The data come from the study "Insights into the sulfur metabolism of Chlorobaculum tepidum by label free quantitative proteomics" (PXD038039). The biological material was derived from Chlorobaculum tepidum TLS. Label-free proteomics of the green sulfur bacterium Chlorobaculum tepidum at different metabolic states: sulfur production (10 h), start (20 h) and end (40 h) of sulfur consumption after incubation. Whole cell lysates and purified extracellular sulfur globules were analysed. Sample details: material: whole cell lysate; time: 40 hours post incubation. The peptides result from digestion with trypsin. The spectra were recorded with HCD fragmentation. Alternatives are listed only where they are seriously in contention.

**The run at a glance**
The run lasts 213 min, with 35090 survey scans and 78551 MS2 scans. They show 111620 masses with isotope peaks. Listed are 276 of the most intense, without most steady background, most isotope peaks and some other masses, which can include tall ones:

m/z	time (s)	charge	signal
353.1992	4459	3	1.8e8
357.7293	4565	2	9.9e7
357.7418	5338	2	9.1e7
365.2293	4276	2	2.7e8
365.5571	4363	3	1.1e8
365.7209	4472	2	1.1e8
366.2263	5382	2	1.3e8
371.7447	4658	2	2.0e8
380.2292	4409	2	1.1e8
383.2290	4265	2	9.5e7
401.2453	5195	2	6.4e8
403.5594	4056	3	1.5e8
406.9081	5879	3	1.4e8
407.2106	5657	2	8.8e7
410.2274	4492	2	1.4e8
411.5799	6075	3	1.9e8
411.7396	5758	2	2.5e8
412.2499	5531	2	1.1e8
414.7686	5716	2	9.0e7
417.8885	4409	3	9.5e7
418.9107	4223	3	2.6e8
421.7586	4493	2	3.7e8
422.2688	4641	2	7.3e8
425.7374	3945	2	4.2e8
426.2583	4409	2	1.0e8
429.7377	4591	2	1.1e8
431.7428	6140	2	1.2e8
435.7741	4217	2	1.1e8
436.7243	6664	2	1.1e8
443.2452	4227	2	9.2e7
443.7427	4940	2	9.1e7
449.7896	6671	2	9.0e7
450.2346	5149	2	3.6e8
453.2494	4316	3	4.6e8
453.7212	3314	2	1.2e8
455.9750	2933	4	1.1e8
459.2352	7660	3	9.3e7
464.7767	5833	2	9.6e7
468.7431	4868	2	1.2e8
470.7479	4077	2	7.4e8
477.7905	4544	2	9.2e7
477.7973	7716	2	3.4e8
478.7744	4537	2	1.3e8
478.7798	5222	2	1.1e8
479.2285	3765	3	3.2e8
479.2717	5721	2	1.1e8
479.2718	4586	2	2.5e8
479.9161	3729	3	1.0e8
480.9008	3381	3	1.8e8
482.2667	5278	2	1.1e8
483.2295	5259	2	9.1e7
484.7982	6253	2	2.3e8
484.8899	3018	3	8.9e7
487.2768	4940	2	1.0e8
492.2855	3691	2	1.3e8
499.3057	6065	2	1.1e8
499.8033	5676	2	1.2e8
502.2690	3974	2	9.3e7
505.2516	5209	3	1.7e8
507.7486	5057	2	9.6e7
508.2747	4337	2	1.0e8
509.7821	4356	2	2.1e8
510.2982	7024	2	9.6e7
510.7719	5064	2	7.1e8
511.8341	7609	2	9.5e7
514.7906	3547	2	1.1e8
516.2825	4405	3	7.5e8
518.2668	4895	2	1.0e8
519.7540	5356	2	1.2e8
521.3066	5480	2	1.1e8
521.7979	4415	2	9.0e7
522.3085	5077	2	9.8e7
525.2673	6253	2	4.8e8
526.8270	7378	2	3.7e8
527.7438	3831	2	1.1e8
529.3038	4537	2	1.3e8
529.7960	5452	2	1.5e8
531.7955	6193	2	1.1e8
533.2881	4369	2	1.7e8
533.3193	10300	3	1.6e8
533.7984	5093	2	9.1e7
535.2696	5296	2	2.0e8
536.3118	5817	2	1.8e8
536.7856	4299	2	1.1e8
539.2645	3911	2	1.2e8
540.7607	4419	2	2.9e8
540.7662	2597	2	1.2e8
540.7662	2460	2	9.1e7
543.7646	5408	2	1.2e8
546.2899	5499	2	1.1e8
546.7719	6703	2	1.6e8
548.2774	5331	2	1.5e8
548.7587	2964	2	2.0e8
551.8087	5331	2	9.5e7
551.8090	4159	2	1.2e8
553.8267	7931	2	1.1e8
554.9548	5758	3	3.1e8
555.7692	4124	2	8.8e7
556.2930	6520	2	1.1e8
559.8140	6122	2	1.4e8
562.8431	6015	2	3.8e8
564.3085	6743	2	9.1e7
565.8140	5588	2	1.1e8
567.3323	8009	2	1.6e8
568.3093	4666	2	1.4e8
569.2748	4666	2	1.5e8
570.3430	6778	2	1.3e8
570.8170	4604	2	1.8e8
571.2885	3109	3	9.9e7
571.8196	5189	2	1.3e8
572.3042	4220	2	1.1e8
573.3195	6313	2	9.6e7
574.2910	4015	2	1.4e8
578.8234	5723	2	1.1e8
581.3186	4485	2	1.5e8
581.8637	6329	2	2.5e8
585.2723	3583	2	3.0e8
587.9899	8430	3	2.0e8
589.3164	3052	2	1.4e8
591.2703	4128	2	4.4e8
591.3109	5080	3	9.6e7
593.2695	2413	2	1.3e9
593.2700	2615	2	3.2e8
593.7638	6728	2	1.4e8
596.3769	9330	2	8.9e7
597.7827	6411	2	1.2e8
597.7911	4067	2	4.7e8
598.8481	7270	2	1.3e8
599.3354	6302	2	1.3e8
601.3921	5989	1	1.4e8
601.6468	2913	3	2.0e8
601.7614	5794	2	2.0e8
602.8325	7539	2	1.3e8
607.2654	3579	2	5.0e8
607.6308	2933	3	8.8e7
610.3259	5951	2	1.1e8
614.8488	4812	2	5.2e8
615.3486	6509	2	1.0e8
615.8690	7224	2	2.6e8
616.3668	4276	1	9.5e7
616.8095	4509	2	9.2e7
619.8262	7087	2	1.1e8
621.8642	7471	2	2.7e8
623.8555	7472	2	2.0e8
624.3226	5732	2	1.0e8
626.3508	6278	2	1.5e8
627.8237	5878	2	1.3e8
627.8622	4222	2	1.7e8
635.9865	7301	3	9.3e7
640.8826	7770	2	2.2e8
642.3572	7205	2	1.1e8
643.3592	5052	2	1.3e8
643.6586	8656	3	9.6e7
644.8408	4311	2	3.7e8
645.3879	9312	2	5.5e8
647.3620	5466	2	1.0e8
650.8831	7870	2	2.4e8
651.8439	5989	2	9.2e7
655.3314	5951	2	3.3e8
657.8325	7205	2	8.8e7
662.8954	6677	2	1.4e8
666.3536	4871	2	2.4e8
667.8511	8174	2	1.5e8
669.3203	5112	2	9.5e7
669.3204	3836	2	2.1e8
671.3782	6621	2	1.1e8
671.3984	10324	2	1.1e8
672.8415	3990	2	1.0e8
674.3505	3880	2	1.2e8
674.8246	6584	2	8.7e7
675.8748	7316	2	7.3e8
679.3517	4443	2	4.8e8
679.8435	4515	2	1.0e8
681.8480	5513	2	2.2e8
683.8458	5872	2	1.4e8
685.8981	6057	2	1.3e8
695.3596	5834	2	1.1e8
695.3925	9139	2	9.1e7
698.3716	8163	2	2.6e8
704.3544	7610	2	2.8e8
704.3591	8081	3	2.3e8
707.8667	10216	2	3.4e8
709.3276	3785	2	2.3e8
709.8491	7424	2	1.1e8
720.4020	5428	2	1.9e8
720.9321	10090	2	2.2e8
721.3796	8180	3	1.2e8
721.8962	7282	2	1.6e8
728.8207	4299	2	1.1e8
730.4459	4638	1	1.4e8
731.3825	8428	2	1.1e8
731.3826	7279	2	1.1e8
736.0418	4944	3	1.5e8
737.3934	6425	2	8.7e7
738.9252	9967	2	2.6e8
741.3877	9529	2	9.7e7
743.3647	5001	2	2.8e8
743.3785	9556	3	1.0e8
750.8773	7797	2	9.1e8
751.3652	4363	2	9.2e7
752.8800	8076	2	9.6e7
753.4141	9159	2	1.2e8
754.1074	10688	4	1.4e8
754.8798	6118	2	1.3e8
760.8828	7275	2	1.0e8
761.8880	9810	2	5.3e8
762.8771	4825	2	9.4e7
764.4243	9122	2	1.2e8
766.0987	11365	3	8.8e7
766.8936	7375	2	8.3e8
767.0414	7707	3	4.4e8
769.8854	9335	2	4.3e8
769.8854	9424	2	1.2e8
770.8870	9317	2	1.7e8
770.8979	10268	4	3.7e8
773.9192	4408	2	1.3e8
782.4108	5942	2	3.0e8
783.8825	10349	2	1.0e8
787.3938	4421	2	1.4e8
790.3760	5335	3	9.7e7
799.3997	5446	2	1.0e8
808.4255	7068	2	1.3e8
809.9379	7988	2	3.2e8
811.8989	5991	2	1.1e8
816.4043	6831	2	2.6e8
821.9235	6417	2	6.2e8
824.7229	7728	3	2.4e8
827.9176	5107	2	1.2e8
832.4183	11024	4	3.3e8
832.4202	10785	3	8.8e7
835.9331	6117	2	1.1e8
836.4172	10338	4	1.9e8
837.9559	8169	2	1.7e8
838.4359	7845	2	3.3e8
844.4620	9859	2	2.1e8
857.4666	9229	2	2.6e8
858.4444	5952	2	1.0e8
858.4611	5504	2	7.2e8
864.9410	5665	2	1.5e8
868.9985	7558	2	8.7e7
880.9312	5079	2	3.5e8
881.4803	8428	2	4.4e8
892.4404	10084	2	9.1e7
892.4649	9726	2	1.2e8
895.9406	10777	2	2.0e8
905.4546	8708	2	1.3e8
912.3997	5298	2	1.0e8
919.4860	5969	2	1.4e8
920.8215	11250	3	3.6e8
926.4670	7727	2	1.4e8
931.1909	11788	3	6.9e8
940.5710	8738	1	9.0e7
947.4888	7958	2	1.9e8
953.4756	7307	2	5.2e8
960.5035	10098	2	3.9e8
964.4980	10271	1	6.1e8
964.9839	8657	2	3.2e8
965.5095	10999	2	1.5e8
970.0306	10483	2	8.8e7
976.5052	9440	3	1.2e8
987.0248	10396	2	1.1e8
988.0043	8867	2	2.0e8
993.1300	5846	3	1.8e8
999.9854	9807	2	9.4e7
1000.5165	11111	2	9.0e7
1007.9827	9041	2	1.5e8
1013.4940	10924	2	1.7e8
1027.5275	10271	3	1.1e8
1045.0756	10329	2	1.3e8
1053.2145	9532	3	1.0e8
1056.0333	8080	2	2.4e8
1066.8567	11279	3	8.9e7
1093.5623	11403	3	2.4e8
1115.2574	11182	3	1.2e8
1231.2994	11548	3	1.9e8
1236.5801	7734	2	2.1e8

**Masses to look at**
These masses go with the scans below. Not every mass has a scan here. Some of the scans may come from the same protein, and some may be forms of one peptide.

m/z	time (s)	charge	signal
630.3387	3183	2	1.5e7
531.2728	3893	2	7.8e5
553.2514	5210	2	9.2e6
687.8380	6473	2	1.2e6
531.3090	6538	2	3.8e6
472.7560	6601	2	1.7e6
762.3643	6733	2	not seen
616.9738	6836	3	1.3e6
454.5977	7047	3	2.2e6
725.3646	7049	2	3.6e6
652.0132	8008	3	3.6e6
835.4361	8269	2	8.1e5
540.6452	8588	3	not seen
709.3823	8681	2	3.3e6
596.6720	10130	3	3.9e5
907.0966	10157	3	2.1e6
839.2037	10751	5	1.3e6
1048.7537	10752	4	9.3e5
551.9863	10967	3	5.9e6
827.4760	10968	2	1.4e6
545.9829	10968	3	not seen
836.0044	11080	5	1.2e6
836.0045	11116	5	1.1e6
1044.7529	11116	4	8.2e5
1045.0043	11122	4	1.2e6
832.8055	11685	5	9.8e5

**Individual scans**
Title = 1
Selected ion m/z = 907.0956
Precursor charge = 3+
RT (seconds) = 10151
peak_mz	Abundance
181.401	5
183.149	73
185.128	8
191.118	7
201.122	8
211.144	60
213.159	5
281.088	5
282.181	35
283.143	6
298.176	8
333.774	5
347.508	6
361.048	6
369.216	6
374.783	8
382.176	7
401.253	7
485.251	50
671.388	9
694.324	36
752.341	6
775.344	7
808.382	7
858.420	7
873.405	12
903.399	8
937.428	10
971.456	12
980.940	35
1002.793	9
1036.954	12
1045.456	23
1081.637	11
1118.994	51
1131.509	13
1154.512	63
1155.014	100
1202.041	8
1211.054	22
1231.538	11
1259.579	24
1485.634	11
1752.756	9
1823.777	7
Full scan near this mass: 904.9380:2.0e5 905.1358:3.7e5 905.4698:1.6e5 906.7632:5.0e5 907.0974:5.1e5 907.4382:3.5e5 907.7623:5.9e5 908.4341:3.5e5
Best hit: no confident match

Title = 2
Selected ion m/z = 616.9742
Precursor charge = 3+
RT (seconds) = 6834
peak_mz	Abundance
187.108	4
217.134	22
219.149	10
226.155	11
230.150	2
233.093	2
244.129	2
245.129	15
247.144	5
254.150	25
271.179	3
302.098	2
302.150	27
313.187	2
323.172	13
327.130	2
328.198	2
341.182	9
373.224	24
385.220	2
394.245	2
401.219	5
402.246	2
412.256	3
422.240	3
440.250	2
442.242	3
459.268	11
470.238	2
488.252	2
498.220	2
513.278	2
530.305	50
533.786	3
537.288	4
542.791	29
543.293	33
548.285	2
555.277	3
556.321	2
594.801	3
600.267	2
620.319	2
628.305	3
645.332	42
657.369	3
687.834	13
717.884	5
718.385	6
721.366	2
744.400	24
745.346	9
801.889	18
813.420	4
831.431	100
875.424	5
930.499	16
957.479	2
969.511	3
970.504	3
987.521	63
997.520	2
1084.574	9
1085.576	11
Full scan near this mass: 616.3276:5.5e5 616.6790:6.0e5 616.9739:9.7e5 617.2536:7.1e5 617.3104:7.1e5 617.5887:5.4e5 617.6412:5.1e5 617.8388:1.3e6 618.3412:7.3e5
Best hit: VFLDGEDVSEAIRENR (confidence 90%)
Marked peaks: y14^2 801.889, y12^2 687.834, a2 219.149, y13^2 745.346, b2 247.144, y9^2 537.288, y10^2 594.801, y8-17 957.479

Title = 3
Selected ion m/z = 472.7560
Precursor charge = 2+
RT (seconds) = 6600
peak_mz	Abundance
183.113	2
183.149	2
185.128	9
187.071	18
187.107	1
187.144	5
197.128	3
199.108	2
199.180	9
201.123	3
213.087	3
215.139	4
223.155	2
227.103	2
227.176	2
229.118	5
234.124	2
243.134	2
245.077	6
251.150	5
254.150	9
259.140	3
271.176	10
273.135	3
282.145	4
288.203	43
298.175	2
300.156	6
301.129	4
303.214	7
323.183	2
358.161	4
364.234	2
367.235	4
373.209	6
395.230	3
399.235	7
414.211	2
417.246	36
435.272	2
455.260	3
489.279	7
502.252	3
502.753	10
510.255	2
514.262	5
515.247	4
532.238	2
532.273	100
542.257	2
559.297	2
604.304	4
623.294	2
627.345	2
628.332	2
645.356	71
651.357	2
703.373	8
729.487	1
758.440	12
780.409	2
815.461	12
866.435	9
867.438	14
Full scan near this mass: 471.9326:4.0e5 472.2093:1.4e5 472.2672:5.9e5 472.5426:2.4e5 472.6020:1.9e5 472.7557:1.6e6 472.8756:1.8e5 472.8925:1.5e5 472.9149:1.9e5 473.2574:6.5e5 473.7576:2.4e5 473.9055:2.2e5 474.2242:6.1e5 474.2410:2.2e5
Best hit: EGLLDEIR (confidence 99%)
Marked peaks: y4 532.273, y5 645.356, y2 288.203, y3 417.246, b2 187.071, y7 815.461, y6 758.440, y2-17 271.176, int. LL-28 199.180, y3-18 399.235, b3 300.156, int. DE 245.077, y4-18 514.262, int. LD 229.118, int. LDE 358.161, int. EI-28 215.139, b3-18 282.145, y4-17 515.247, int. LD-28 201.123, b4-18 395.230, y5^2 323.183, y5-17 628.332, int. EI 243.134, int. LL 227.176, y5-18 627.345, b5-18 510.255
Looks chimeric with: IALLHYVDGEKR, 3+, precursor 471.93. Ions: b2 185.128, y2 303.214, y4 489.279, y5 604.304, y6 703.373, y7 866.435

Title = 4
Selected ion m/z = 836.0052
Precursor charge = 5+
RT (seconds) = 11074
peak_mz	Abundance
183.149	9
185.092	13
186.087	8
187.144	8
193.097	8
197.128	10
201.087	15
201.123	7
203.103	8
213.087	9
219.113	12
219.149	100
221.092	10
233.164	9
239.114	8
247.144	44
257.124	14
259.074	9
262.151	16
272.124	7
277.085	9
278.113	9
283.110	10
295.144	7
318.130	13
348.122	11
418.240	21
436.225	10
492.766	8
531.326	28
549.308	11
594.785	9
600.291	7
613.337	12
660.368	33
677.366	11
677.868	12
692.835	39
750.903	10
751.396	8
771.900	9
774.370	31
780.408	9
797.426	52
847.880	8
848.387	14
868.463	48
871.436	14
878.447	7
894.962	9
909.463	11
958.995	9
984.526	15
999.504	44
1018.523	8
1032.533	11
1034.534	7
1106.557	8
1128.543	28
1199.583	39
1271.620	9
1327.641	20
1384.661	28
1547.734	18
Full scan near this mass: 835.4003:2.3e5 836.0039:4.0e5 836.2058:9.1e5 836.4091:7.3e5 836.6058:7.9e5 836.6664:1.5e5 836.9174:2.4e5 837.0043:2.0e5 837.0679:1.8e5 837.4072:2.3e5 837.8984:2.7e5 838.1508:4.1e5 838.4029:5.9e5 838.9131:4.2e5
Best hit: FVTTDPVSAHELHLLQQFFAAEM(+15.99)YGGAAEMAHELGVSR (confidence 90%)
Marked peaks: a2 219.149, y7 797.426, y8 868.463, b2 247.144, y9 999.504, y11 1199.583, y14^2 692.835, y6 660.368, y15^2 774.370, y10 1128.543, y14 1384.661, y5 531.326, y4 418.240, y13 1327.641, y15 1547.734, y2 262.151, int. AE 201.087, y16^2 iso1 848.387, int. QQ 257.124, int. DP-28 185.092, int. TTD 318.130, int. FA 219.113, int. AEM(+15.99) 348.122, b18^2 1032.533, int. YG 221.092, int. PV 197.128, b17^2 958.995, int. EM(+15.99)-18 259.074, int. DP 213.087, int. EM(+15.99) 277.085, b16^2 894.962, int. YGG 278.113, int. TT 203.103, y16^2 847.880, int. YG-28 193.097, int. GGA 186.087, int. AAE 272.124, y11^2 600.291, int. VT 201.123, int. FF 295.144

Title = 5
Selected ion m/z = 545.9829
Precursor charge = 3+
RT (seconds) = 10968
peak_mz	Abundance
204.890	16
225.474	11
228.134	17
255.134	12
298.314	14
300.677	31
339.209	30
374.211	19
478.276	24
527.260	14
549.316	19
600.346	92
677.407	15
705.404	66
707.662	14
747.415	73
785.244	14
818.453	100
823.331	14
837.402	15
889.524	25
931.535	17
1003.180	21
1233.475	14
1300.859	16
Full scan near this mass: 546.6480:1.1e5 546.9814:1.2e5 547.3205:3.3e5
Best hit: GVALHNILAFAT(-18.01)SAIR (confidence 25%); GVALHNILAFATS(-18.01)AIR (confidence 15%); none of these (confidence 60%)
These differ only in where the modification sits.
Marked peaks, taking the likeliest candidate: y8 818.453, y6 600.346, y7 747.415, b7 705.404, y6^2 300.677, b9 889.524, b5 478.276, y7^2 374.211, y9 931.535, b3 228.134, a7 677.407

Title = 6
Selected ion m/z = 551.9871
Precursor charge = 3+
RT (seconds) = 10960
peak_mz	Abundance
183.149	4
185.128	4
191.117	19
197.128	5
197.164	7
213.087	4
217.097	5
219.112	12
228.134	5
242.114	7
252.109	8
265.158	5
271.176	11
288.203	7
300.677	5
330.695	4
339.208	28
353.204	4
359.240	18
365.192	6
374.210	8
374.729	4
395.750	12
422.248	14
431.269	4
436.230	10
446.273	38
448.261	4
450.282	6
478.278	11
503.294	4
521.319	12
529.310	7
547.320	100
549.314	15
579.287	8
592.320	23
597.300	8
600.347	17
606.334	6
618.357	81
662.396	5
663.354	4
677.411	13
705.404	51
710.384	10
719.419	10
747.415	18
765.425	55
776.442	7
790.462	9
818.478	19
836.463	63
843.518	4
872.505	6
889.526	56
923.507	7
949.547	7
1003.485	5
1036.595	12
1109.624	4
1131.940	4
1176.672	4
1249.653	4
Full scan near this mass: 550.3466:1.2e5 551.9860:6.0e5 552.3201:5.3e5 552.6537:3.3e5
Best hit: GVALHNILAFATSAIR (confidence 99%)
Marked peaks: y5 547.320, y6 618.357, y8 836.463, b9 889.526, y7 765.425, b7 705.404, y4 446.273, b6 592.320, int. AF-28 191.117, y7-18 747.415, y3 359.240, y6-18 600.347, a7 677.411, int. AF 219.112, b10 1036.595, b5 478.278, y2-17 271.176, int. ALHN 436.230, y7-18^2 374.210, int. HN 252.109, y2 288.203, y9 949.547, y5-18 529.310, a5 450.282, b9-17 872.505, int. LHN 365.192, b3 228.134, y5-18^2 265.158, y6-18^2 300.677, int. AL 185.128, y11 1176.672, b7^2 353.204

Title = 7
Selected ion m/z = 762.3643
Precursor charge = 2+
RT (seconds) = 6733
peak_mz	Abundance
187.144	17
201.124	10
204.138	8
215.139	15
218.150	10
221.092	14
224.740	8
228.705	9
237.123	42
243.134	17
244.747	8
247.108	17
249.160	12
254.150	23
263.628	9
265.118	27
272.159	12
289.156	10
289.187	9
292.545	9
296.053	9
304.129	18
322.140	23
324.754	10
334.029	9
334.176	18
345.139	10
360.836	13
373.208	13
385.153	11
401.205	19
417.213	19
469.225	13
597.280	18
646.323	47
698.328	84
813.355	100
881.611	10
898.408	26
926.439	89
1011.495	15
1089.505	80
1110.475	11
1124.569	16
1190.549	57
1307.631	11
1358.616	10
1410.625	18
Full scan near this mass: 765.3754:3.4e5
Best hit: LGYTYIDTGAMYR (confidence 99%)
Marked peaks: y7 813.355, y8 926.439, y6 698.328, y9 1089.505, y10 1190.549, int. YT-28 237.123, int. YT 265.118, int. GYT 322.140, b4-18 417.213, y5 597.280, y12 1410.625, int. GYT-18 304.129, b3 334.176, int. YT-18 247.108, int. GY 221.092, y3 469.225, int. DTGA 345.139

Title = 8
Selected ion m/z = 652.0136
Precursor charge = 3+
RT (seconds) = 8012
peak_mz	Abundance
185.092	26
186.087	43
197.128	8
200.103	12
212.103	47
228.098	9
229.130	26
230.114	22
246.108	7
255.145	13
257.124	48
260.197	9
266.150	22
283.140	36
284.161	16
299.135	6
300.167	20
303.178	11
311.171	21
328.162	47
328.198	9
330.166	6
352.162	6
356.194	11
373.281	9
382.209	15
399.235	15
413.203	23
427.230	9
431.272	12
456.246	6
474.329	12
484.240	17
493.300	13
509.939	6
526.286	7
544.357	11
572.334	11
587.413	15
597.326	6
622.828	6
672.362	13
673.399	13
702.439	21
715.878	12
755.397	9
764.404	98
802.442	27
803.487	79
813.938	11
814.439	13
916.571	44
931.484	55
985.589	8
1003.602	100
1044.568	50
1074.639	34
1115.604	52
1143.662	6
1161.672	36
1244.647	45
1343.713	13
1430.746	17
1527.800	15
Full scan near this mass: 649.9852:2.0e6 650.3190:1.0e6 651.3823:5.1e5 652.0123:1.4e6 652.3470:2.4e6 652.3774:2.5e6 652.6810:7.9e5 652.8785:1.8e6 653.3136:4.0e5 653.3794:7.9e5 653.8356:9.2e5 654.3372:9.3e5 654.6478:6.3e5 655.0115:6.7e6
Best hit: AGGAAVPSVEALEEEIKQR (confidence 99%)
Marked peaks: y13^2 764.404, y7 931.484, y9 1115.604, y8 1044.568, b4 257.124, b5 328.162, y10 1244.647, b3 186.087, y6 802.442, int. PS 185.092, a4 229.130, int. PSVE 413.203, int. VPS-18 266.150, a5 300.167, y12 1430.746, int. PSVEA 484.240, int. VPS 284.161, a6 399.235, y13 1527.800, y11 1343.713, y5 673.399, y11^2 672.362, y14^2 iso1 814.439, int. GAA 200.103, y12^2 715.878, y3 431.272, y14^2 813.938, y4 544.357, y2 303.178, y5-18^2 328.198, b6 427.230, y13-18^2 755.397, int. VP 197.128, int. PSVEAL 597.326, y10^2 622.828
Looks chimeric with: AASASLTDLTLLK, 2+, precursor 652.38. Ions: b3 230.114, y2 260.197, y3 373.281, y4 474.329, y5 587.413, y6 702.439, y7 803.487, y8 916.571, y9 1003.602, y10 1074.639, y11 1161.672

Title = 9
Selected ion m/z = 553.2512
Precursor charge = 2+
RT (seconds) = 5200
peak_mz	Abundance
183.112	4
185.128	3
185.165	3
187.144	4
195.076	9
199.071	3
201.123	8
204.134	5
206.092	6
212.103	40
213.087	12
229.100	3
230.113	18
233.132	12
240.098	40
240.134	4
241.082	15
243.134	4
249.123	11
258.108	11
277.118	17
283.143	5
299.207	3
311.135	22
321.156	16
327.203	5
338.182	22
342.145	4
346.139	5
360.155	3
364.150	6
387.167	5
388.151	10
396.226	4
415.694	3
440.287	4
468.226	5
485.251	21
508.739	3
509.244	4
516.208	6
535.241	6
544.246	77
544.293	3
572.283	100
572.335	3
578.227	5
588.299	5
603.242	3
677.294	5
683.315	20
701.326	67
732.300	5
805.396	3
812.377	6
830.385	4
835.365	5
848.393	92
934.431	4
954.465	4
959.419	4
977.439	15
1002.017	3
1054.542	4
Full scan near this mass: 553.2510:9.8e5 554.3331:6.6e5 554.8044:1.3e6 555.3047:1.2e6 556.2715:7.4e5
Best hit: QEFESFYR (confidence 99%)
Marked peaks: y4 572.283, y6 848.393, parent-18^2 544.246, y5 701.326, b2-18 240.098, y2 338.182, y3 485.251, y5-18 683.315, a2 230.113, int. EF 277.118, y2-17 321.156, b2-17 241.082, y7 977.439, int. EF-28 249.123, b2 258.108, b3-17 388.151, int. FES 364.150, b4-18 516.208, b3-18 387.167, int. FES-18 346.139, y3-17 468.226, y7-18 959.419, y6-18 830.385, y6-18^2 415.694, b5-18 603.242

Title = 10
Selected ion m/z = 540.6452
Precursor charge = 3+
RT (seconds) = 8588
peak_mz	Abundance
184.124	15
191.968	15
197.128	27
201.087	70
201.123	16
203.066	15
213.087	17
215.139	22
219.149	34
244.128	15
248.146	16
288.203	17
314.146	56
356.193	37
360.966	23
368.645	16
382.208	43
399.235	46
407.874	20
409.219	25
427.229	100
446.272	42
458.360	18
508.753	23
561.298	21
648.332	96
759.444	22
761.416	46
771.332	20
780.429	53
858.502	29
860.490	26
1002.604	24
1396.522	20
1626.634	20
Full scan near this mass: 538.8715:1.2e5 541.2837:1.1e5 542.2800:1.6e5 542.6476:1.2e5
Best hit: VFGIKDVVISDSALR via the M+1 peak (confidence 90%)
Marked peaks: y6 648.332, y7 761.416, b4-18 399.235, y4 446.272, a2 219.149, b8 858.502, y8 860.490, b7 759.444, y5 561.298, y2 288.203

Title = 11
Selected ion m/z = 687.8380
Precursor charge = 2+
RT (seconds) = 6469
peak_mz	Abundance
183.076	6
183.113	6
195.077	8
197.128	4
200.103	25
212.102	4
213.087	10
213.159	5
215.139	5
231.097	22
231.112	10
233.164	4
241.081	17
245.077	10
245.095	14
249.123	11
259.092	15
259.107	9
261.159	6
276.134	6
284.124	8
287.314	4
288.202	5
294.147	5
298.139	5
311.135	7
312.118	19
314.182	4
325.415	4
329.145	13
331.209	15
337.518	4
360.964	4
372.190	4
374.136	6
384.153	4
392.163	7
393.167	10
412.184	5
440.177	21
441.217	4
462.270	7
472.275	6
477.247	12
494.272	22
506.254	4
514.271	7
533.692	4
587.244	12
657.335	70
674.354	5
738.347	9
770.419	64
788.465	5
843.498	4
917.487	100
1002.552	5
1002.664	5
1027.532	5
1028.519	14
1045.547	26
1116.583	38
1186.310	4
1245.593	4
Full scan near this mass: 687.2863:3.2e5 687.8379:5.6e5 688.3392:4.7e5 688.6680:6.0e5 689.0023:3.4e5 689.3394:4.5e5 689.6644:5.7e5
Best hit: EEAQFIYYGVR (confidence 99%)
Marked peaks: y7 917.487, y5 657.335, y6 770.419, y9 1116.583, y8 1045.547, int. AQ 200.103, a2 231.097, y4 494.272, b4-18 440.177, b3-18 312.118, b2-18 241.081, y3 331.209, b2 259.092, y8-17 1028.519, int. EAQ 329.145, b5-18 587.244, y4-17 477.247, int. EAQ-18 311.135, int. QF 276.134, int. FI 261.159, y3-17 314.182, int. YYG 384.153, int. FI-28 233.164

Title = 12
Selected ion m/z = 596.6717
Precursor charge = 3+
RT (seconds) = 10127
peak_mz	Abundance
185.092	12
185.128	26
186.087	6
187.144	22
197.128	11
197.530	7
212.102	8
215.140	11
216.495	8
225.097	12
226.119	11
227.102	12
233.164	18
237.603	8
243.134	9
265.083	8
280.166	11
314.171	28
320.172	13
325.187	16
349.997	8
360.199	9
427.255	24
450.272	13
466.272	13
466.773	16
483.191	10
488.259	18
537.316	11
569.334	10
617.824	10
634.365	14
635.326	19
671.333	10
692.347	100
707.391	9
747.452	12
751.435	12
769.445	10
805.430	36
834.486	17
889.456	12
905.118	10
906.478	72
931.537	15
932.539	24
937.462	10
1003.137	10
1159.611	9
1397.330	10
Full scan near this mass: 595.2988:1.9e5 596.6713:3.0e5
Best hit: IAELLQTITIGFQGQR (confidence 99%)
Marked peaks: y6 692.347, y8 906.478, y7 805.430, b3 314.171, b2 185.128, b4 427.255, int. TI-28 187.144, y5 635.326, y4 488.259, b7-18 751.435, y8-17 889.456, int. TI-18 197.128, int. TI 215.140, b7 769.445, y3 360.199, int. EL 243.134, int. QG 186.087
Looks chimeric with: LFPSIFQLAR, 2+, precursor 596.35. Ions: y5 634.365, y6 747.452, y7 834.486, y8 931.537

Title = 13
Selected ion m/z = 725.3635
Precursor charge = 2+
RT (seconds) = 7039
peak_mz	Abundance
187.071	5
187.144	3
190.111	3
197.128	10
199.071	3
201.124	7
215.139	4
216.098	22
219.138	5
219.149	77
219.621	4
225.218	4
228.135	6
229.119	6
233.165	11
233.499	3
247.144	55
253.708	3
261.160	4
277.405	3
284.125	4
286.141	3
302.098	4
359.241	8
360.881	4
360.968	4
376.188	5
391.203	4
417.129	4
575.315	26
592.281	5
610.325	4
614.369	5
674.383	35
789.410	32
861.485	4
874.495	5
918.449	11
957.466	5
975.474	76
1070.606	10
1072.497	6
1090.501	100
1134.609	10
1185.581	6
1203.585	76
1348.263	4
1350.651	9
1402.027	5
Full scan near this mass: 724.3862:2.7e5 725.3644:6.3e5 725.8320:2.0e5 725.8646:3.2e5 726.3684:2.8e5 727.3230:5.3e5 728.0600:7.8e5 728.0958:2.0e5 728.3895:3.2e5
Best hit: VFLDGEDVSEAIR (confidence 99%)
Marked peaks: y10 1090.501, a2 219.149, y9 975.474, y11 1203.585, b2 247.144, y6 674.383, y7 789.410, y5 575.315, y8 918.449, int. FL-28 233.165, y12 1350.651, y3 359.241, int. LD-28 201.124, int. LD 229.119, y11-18 1185.581, y10-18 1072.497, int. FLD 376.188, int. GE 187.071, y9-18 957.466, int. DGE 302.098, int. DGED 417.129, int. FL 261.160, int. LDG 286.141

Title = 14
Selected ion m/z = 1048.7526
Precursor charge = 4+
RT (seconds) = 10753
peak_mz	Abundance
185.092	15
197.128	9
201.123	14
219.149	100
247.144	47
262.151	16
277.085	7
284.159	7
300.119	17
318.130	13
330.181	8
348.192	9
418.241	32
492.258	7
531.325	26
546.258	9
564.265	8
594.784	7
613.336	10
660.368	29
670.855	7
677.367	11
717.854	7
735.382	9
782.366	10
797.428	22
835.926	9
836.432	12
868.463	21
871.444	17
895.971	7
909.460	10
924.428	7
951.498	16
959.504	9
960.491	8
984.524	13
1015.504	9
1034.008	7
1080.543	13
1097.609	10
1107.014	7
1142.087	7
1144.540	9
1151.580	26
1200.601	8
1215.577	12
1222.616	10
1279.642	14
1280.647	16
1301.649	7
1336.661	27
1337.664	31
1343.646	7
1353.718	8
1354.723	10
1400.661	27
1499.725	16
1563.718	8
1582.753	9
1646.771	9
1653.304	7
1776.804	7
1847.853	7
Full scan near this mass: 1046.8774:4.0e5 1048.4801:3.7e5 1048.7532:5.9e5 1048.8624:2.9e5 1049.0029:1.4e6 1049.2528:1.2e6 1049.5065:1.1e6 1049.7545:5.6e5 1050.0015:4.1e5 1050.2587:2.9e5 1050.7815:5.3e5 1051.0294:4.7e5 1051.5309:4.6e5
Relative to scan 4, the neutral mass is about 15.99 Da heavier. The peaks in common include that scan's b2, y2, y4, y5, y6, y7 and y8. Shifted by that mass: scan 4's y9 to 1015.504, y10 to 1144.540, y11 to 1215.577, y13 to 1343.646, y14 to 1400.661.
Best hit: FVTTDPVSAHELHLLQQFFAAEM(+15.99)YGGAAEM(+15.99)AHELGVSR (confidence 90%)
Marked peaks: a2 219.149, b2 247.144, y4 418.241, y14-64 iso1 1337.664, y6 660.368, y14 1400.661, y14-64 1336.661, y11-64 1151.580, y5 531.325, y7 797.428, y8 868.463, int. TTD-18 300.119, y2 262.151, y15-64 1499.725, y9-64 951.498, b12-18 iso1 1280.647, int. VT 201.123, b12-18 1279.642, y10-64 1080.543, int. TTD 318.130, y11 1215.577, y15^2 782.366, y12-64 1222.616, y10 1144.540, b3 348.192, y9 1015.504, b5-18 546.258, int. PV 197.128, b3-18 330.181, b5 564.265, y15 1563.718, int. PVS 284.159, int. EM(+15.99) 277.085, y13 1343.646, b13^2 717.854, int. PVSAH 492.258

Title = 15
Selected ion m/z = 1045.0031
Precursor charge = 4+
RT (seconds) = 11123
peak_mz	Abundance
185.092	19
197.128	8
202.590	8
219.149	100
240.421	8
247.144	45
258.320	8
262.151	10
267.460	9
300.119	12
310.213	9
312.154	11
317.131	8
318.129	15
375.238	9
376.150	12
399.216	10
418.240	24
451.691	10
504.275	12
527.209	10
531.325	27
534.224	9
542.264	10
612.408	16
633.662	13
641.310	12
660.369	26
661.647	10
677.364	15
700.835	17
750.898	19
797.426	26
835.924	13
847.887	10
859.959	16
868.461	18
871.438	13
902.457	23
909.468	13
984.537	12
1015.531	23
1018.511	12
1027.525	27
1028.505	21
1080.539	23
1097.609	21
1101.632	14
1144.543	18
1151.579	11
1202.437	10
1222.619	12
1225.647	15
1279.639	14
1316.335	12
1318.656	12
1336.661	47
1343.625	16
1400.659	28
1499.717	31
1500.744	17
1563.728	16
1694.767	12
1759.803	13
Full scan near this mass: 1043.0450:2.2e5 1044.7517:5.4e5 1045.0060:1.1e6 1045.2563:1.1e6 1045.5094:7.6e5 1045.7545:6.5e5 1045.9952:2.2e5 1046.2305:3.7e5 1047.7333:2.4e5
Best hit: FVTTDPVSAHELHLLQQFFAAEMYGGAAEM(+15.99)AHELGVSR via the M+1 peak (confidence 80%); none of these (confidence 20%)
Marked peaks: a2 219.149, y14-64 1336.661, b2 247.144, y15-64 1499.717, y14 1400.659, y5 531.325, y6 660.369, y7 797.426, y4 418.240, y10-64 1080.539, y8 868.461, y10 1144.543, y14^2 700.835, y15 1563.728, y13 1343.625, int. TTD 318.129, b12-18 1279.639, y17-64 1759.803, int. TTD-18 300.119, y16 1694.767, y12-64 1222.619, y11-64 1151.579, int. DPV 312.154, y7^2 399.216, y2 262.151, y16^2 847.887

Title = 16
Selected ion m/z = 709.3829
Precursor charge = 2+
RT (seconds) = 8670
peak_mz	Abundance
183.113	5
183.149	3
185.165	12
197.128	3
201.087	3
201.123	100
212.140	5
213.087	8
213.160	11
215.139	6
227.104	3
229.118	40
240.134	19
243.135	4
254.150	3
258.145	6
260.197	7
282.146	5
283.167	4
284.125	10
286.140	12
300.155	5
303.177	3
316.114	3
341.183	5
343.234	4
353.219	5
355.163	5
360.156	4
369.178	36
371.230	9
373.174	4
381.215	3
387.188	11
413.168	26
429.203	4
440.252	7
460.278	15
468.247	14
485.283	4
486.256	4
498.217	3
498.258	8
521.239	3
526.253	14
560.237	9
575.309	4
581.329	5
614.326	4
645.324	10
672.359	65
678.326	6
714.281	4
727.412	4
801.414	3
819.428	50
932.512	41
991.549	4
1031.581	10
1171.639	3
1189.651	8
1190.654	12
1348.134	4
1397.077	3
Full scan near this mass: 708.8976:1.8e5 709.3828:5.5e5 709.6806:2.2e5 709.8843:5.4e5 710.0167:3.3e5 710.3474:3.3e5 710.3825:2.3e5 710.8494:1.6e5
Best hit: DIGTVIFPDAELK (confidence 99%)
Marked peaks: a2 201.123, y6 672.359, y7 819.428, y8 932.512, b2 229.118, b4-18 369.178, int. PDAE 413.168, y4 460.278, b5-18 468.247, int. PDAEL 526.253, b3 286.140, int. VI-28 185.165, b4 387.188, int. VI 213.160, y9 1031.581, int. PDA 284.125, y3-18 371.230, y11 1189.651, int. PD 213.087, y2 260.197, a3 258.145, int. EL-28 215.139, b6-18 581.329, int. EL 243.135, y5 575.309, b5 486.256, int. FPD 360.156, int. DAEL 429.203, int. AE 201.087, int. DAE 316.114, y7-18 801.414, y11-18 1171.639

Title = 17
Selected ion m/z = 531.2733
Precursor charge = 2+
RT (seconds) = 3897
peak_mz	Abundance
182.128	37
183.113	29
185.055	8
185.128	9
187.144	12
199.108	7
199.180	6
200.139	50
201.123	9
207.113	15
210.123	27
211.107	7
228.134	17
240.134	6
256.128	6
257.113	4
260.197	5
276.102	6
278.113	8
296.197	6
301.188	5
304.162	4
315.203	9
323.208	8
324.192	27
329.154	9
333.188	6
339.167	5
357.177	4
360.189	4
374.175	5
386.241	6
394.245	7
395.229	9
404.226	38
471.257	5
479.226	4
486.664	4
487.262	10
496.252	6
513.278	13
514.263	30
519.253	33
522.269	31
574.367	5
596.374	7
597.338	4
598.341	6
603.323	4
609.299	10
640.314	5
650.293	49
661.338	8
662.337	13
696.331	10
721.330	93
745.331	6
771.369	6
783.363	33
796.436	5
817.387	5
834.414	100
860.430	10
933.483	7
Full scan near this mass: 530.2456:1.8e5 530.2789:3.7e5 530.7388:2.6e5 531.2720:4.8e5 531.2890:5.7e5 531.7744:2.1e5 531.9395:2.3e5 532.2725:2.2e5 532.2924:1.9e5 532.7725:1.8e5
Best hit: QVIAMDASAR (confidence 99%)
Marked peaks: y8 834.414, y7 721.330, a2 200.139, y6 650.293, y4 404.226, y5 519.253, parent-18^2 522.269, b2-18 210.123, b3-17 324.192, b2 228.134, b4-17 395.229, int. IA 185.128, b3-18 323.208, b4-18 394.245, y9 933.483, b2-17 211.107, y3 333.188, b6-18 640.314, y8-17 817.387

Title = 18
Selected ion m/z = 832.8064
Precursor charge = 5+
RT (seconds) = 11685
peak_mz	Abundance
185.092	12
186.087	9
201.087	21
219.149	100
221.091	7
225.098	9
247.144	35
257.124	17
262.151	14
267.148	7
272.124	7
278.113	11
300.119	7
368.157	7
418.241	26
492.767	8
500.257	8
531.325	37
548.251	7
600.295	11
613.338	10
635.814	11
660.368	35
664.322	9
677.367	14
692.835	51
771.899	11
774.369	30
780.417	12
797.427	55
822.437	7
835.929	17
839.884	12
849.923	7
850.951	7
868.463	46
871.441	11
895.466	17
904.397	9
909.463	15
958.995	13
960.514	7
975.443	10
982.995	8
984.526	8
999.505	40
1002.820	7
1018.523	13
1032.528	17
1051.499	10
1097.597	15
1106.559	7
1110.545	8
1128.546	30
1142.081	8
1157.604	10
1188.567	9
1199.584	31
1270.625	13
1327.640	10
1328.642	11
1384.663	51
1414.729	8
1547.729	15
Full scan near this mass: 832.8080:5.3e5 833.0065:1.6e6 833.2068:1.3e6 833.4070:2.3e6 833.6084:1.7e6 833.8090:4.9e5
Against scan 4, the neutral mass is about 15.99 Da lighter. Shared peaks include scan 4's y10, y11, y11^2, y13, y14, y14^2, y15 and y15^2. Moved by the same mass, divided by the ion's charge: that scan's y16^2 to 839.884.
Best hit: FVTTDPVSAHELHLLQQFFAAEMYGGAAEMAHELGVSR (confidence 99%)
Marked peaks: a2 219.149, y7 797.427, y14 1384.663, y14^2 692.835, y8 868.463, y9 999.505, y5 531.325, b2 247.144, y6 660.368, y11 1199.584, y10 1128.546, y15^2 774.369, y4 418.241, int. AE 201.087, int. QQ 257.124, b18^2 1032.528, y15 1547.729, y2 262.151, y12 1270.625, b17^2 958.995, y16^2 839.884, int. YGG 278.113, y11^2 600.295, y12^2 635.814, y13 iso1 1328.642, y19^2 975.443, y13 1327.640, y13^2 664.322, int. GGA 186.087, y10-18 1110.545, y9^2 500.257, int. AAE 272.124, int. YG 221.091

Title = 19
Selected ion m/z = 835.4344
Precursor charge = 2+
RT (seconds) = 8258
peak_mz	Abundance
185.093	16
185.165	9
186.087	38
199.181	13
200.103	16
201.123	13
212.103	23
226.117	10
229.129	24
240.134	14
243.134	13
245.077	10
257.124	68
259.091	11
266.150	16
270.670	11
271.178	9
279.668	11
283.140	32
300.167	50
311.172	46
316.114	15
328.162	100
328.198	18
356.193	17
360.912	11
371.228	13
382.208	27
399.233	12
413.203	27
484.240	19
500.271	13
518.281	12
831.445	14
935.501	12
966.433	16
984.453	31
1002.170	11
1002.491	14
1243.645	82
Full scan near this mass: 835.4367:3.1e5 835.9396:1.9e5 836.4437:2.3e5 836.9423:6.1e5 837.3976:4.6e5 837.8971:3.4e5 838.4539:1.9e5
Against scan 8, this peptide measures about 284.16 Da lighter. Shared peaks include that scan's b3, b4 and b5. Moved by the same mass: that scan's y6 to 518.281 (y4 here), y9 to 831.445 (y7 here), y13 to 1243.645 (y11 here).
Best hit: AGGAAVPSVEALEEEIK (confidence 90%)
Marked peaks: b5 328.162, y11 1243.645, b4 257.124, a5 300.167, b3 186.087, int. PSVE 413.203, a4 229.129, int. PSVEA 484.240, int. GAA 200.103, y7 831.445, y3-18 371.228, y4-18 500.271, y4 518.281

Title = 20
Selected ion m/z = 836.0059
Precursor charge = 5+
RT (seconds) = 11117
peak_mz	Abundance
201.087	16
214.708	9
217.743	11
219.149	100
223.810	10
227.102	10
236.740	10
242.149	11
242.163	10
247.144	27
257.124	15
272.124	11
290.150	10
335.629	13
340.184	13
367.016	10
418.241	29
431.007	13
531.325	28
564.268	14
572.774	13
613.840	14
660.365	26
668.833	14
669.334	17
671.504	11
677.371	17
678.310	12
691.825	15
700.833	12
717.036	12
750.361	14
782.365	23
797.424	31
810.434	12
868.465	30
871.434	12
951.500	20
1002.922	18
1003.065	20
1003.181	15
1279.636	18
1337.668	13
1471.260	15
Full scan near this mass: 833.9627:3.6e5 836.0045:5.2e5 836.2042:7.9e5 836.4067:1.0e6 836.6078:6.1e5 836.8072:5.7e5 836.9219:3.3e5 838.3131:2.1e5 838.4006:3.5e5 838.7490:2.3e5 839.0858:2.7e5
The same precursor as scan 4. A modification may sit on another residue here, which would move the fragments between the two sites. The peaks in common include scan 4's b2, y4, y5, y6, y7 and y8.
Best hit: FVTTDPVSAHELHLLQQFFAAEMYGGAAEM(+15.99)AHELGVSR (confidence 85%); none of these (confidence 15%)
Marked peaks: a2 219.149, y7 797.424, y8 868.465, y4 418.241, y5 531.325, b2 247.144, y6 660.365, y15^2 782.365, y9-64 951.500, b12-18 1279.636, y14-64^2 iso1 669.334, int. AE 201.087, int. QQ 257.124, y14-18^2 691.825, b5 564.268, y14-64^2 668.833, y15-64^2 750.361, y10^2 572.774, y14^2 700.833, int. LQ 242.149, int. AAE 272.124, int. FAA 290.150

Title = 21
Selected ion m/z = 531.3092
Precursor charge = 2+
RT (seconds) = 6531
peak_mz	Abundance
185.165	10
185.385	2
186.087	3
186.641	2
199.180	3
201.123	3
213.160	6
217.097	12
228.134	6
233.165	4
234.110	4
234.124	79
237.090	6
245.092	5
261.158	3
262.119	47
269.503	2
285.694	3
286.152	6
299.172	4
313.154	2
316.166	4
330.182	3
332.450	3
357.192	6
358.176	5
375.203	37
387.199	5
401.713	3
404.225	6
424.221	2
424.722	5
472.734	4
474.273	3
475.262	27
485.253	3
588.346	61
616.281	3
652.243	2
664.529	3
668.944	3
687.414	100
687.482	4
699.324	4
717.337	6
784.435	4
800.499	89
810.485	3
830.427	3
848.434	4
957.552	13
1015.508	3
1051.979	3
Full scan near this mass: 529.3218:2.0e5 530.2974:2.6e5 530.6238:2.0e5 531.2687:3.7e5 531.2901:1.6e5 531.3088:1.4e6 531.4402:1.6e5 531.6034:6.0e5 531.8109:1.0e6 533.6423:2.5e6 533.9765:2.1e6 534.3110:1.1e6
Best hit: NFIVLATQR (confidence 99%)
Marked peaks: y6 687.414, y7 800.499, a2 234.124, y5 588.346, b2 262.119, b3 375.203, y4 475.262, int. IV-28 185.165, y2-17 286.152, y3 404.225, b3-18 357.192, int. IV 213.160, b2-17 245.092, b3-17 358.176, y3-17 387.199, int. FI-28 233.165, int. FI 261.158, b4 474.273

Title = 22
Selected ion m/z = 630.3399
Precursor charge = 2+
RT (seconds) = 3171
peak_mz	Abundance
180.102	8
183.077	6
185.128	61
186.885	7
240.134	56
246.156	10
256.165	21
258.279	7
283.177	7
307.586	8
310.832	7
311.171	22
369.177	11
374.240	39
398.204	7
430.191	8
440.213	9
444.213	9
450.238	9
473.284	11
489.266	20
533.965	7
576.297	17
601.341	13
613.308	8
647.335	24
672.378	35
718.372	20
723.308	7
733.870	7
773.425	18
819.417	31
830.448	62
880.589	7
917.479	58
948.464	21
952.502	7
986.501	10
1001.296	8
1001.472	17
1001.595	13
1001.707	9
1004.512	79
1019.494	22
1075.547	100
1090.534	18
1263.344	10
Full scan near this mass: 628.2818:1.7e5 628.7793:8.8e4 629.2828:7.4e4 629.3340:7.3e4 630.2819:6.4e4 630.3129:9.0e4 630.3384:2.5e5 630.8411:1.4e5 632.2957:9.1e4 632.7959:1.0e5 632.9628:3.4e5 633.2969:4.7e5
Best hit: AIASSGTAQNIAR (confidence 99%)
Marked peaks: y11 1075.547, y10 1004.512, y8 830.448, b2 185.128, y9 917.479, y6 672.378, b3 256.165, y7 773.425, y5 601.341, y4 473.284, y2 246.156, y10-18 986.501, y9-18^2 450.238

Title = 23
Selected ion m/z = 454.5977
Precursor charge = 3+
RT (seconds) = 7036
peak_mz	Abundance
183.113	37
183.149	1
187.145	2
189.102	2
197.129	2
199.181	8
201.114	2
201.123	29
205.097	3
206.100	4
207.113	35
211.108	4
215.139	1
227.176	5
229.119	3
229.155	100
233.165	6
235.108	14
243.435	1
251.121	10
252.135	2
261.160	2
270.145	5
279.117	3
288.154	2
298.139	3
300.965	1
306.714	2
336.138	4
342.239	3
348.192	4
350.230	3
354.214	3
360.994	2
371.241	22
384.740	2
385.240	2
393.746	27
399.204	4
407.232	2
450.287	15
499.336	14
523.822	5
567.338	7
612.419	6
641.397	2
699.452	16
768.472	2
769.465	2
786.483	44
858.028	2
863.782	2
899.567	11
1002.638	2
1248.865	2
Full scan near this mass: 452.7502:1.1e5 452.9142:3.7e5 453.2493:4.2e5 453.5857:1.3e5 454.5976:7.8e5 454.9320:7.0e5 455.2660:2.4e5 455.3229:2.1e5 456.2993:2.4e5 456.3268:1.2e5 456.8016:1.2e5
Best hit: EVSFISSLKPVR (confidence 99%)
Marked peaks: y7 786.483, int. SF-28 207.113, a2 201.123, y7^2 393.746, y3 371.241, y6 699.452, y8^2 450.287, int. SF 235.108, y4 499.336, y8 899.567, y10^2 567.338, y5 612.419, int. FI-28 233.165, y9^2 523.822, b2-18 211.108, int. SFI 348.192, b3-18 298.139, y3-17 354.214, b2 229.119, y6^2 350.230, int. PV 197.129, int. FI 261.160, a3 288.154, y7-18 768.472, y5^2 306.714, y7-18^2 384.740

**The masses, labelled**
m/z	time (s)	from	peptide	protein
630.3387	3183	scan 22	AIASSGTAQNIAR	Exopolyphosphatase, putative (Q8KBS0)
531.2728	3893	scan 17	QVIAMDASAR	Exopolyphosphatase, putative (Q8KBS0)
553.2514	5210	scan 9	QEFESFYR	Exopolyphosphatase, putative (Q8KBS0)
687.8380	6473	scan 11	EEAQFIYYGVR	Exopolyphosphatase, putative (Q8KBS0)
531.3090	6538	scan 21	NFIVLATQR	Exopolyphosphatase, putative (Q8KBS0)
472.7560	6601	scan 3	EGLLDEIR	cmk
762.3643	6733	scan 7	LGYTYIDTGAMYR	cmk
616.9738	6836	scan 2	VFLDGEDVSEAIRENR	cmk
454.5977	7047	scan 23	EVSFISSLKPVR	cmk
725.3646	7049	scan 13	VFLDGEDVSEAIR	cmk
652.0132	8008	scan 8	AGGAAVPSVEALEEEIKQR	cmk
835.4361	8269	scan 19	AGGAAVPSVEALEEEIK	cmk
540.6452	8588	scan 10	VFGIKDVVISDSALR via the M+1 peak	Exopolyphosphatase, putative (Q8KBS0)
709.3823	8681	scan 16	DIGTVIFPDAELK	cmk
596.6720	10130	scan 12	IAELLQTITIGFQGQR	cmk
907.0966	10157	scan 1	no label	-
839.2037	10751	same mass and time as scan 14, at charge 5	FVTTDPVSAHELHLLQQFFAAEM(+15.99)YGGAAEM(+15.99)AHELGVSR	Exopolyphosphatase, putative (Q8KBS0)
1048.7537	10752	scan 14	FVTTDPVSAHELHLLQQFFAAEM(+15.99)YGGAAEM(+15.99)AHELGVSR	Exopolyphosphatase, putative (Q8KBS0)
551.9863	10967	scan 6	GVALHNILAFATSAIR	Exopolyphosphatase, putative (Q8KBS0)
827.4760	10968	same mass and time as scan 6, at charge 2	GVALHNILAFATSAIR	Exopolyphosphatase, putative (Q8KBS0)
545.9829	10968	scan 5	GVALHNILAFAT(-18.01)SAIR (only a guess)	Exopolyphosphatase, putative (Q8KBS0), if the peptide is right
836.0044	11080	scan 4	FVTTDPVSAHELHLLQQFFAAEM(+15.99)YGGAAEMAHELGVSR	Exopolyphosphatase, putative (Q8KBS0)
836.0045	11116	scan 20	FVTTDPVSAHELHLLQQFFAAEMYGGAAEM(+15.99)AHELGVSR	Exopolyphosphatase, putative (Q8KBS0)
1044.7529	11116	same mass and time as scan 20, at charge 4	FVTTDPVSAHELHLLQQFFAAEMYGGAAEM(+15.99)AHELGVSR	Exopolyphosphatase, putative (Q8KBS0)
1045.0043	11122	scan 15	FVTTDPVSAHELHLLQQFFAAEMYGGAAEM(+15.99)AHELGVSR via the M+1 peak (uncertain)	Exopolyphosphatase, putative (Q8KBS0), if the peptide is right
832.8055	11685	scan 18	FVTTDPVSAHELHLLQQFFAAEMYGGAAEMAHELGVSR	Exopolyphosphatase, putative (Q8KBS0)

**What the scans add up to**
- Scans 2, 3, 7, 8, 12, 13, 16, 19 and 23: 9 peptides of Cytidylate kinase (cmk, Q8KFN6). These scans cover residues 33-45, 54-61, 67-98, 102-113, 135-147 and 169-187 of its 235 residues.
- Scans 4, 6, 9, 10, 11, 14, 17, 18, 20, 21 and 22: 8 peptides of Exopolyphosphatase, putative (CT1713, Q8KBS0). These scans cover residues 67-91, 118-128, 175-225, 247-264 and 291-305 of its 518 residues. Scans 5 and 15 may belong here too.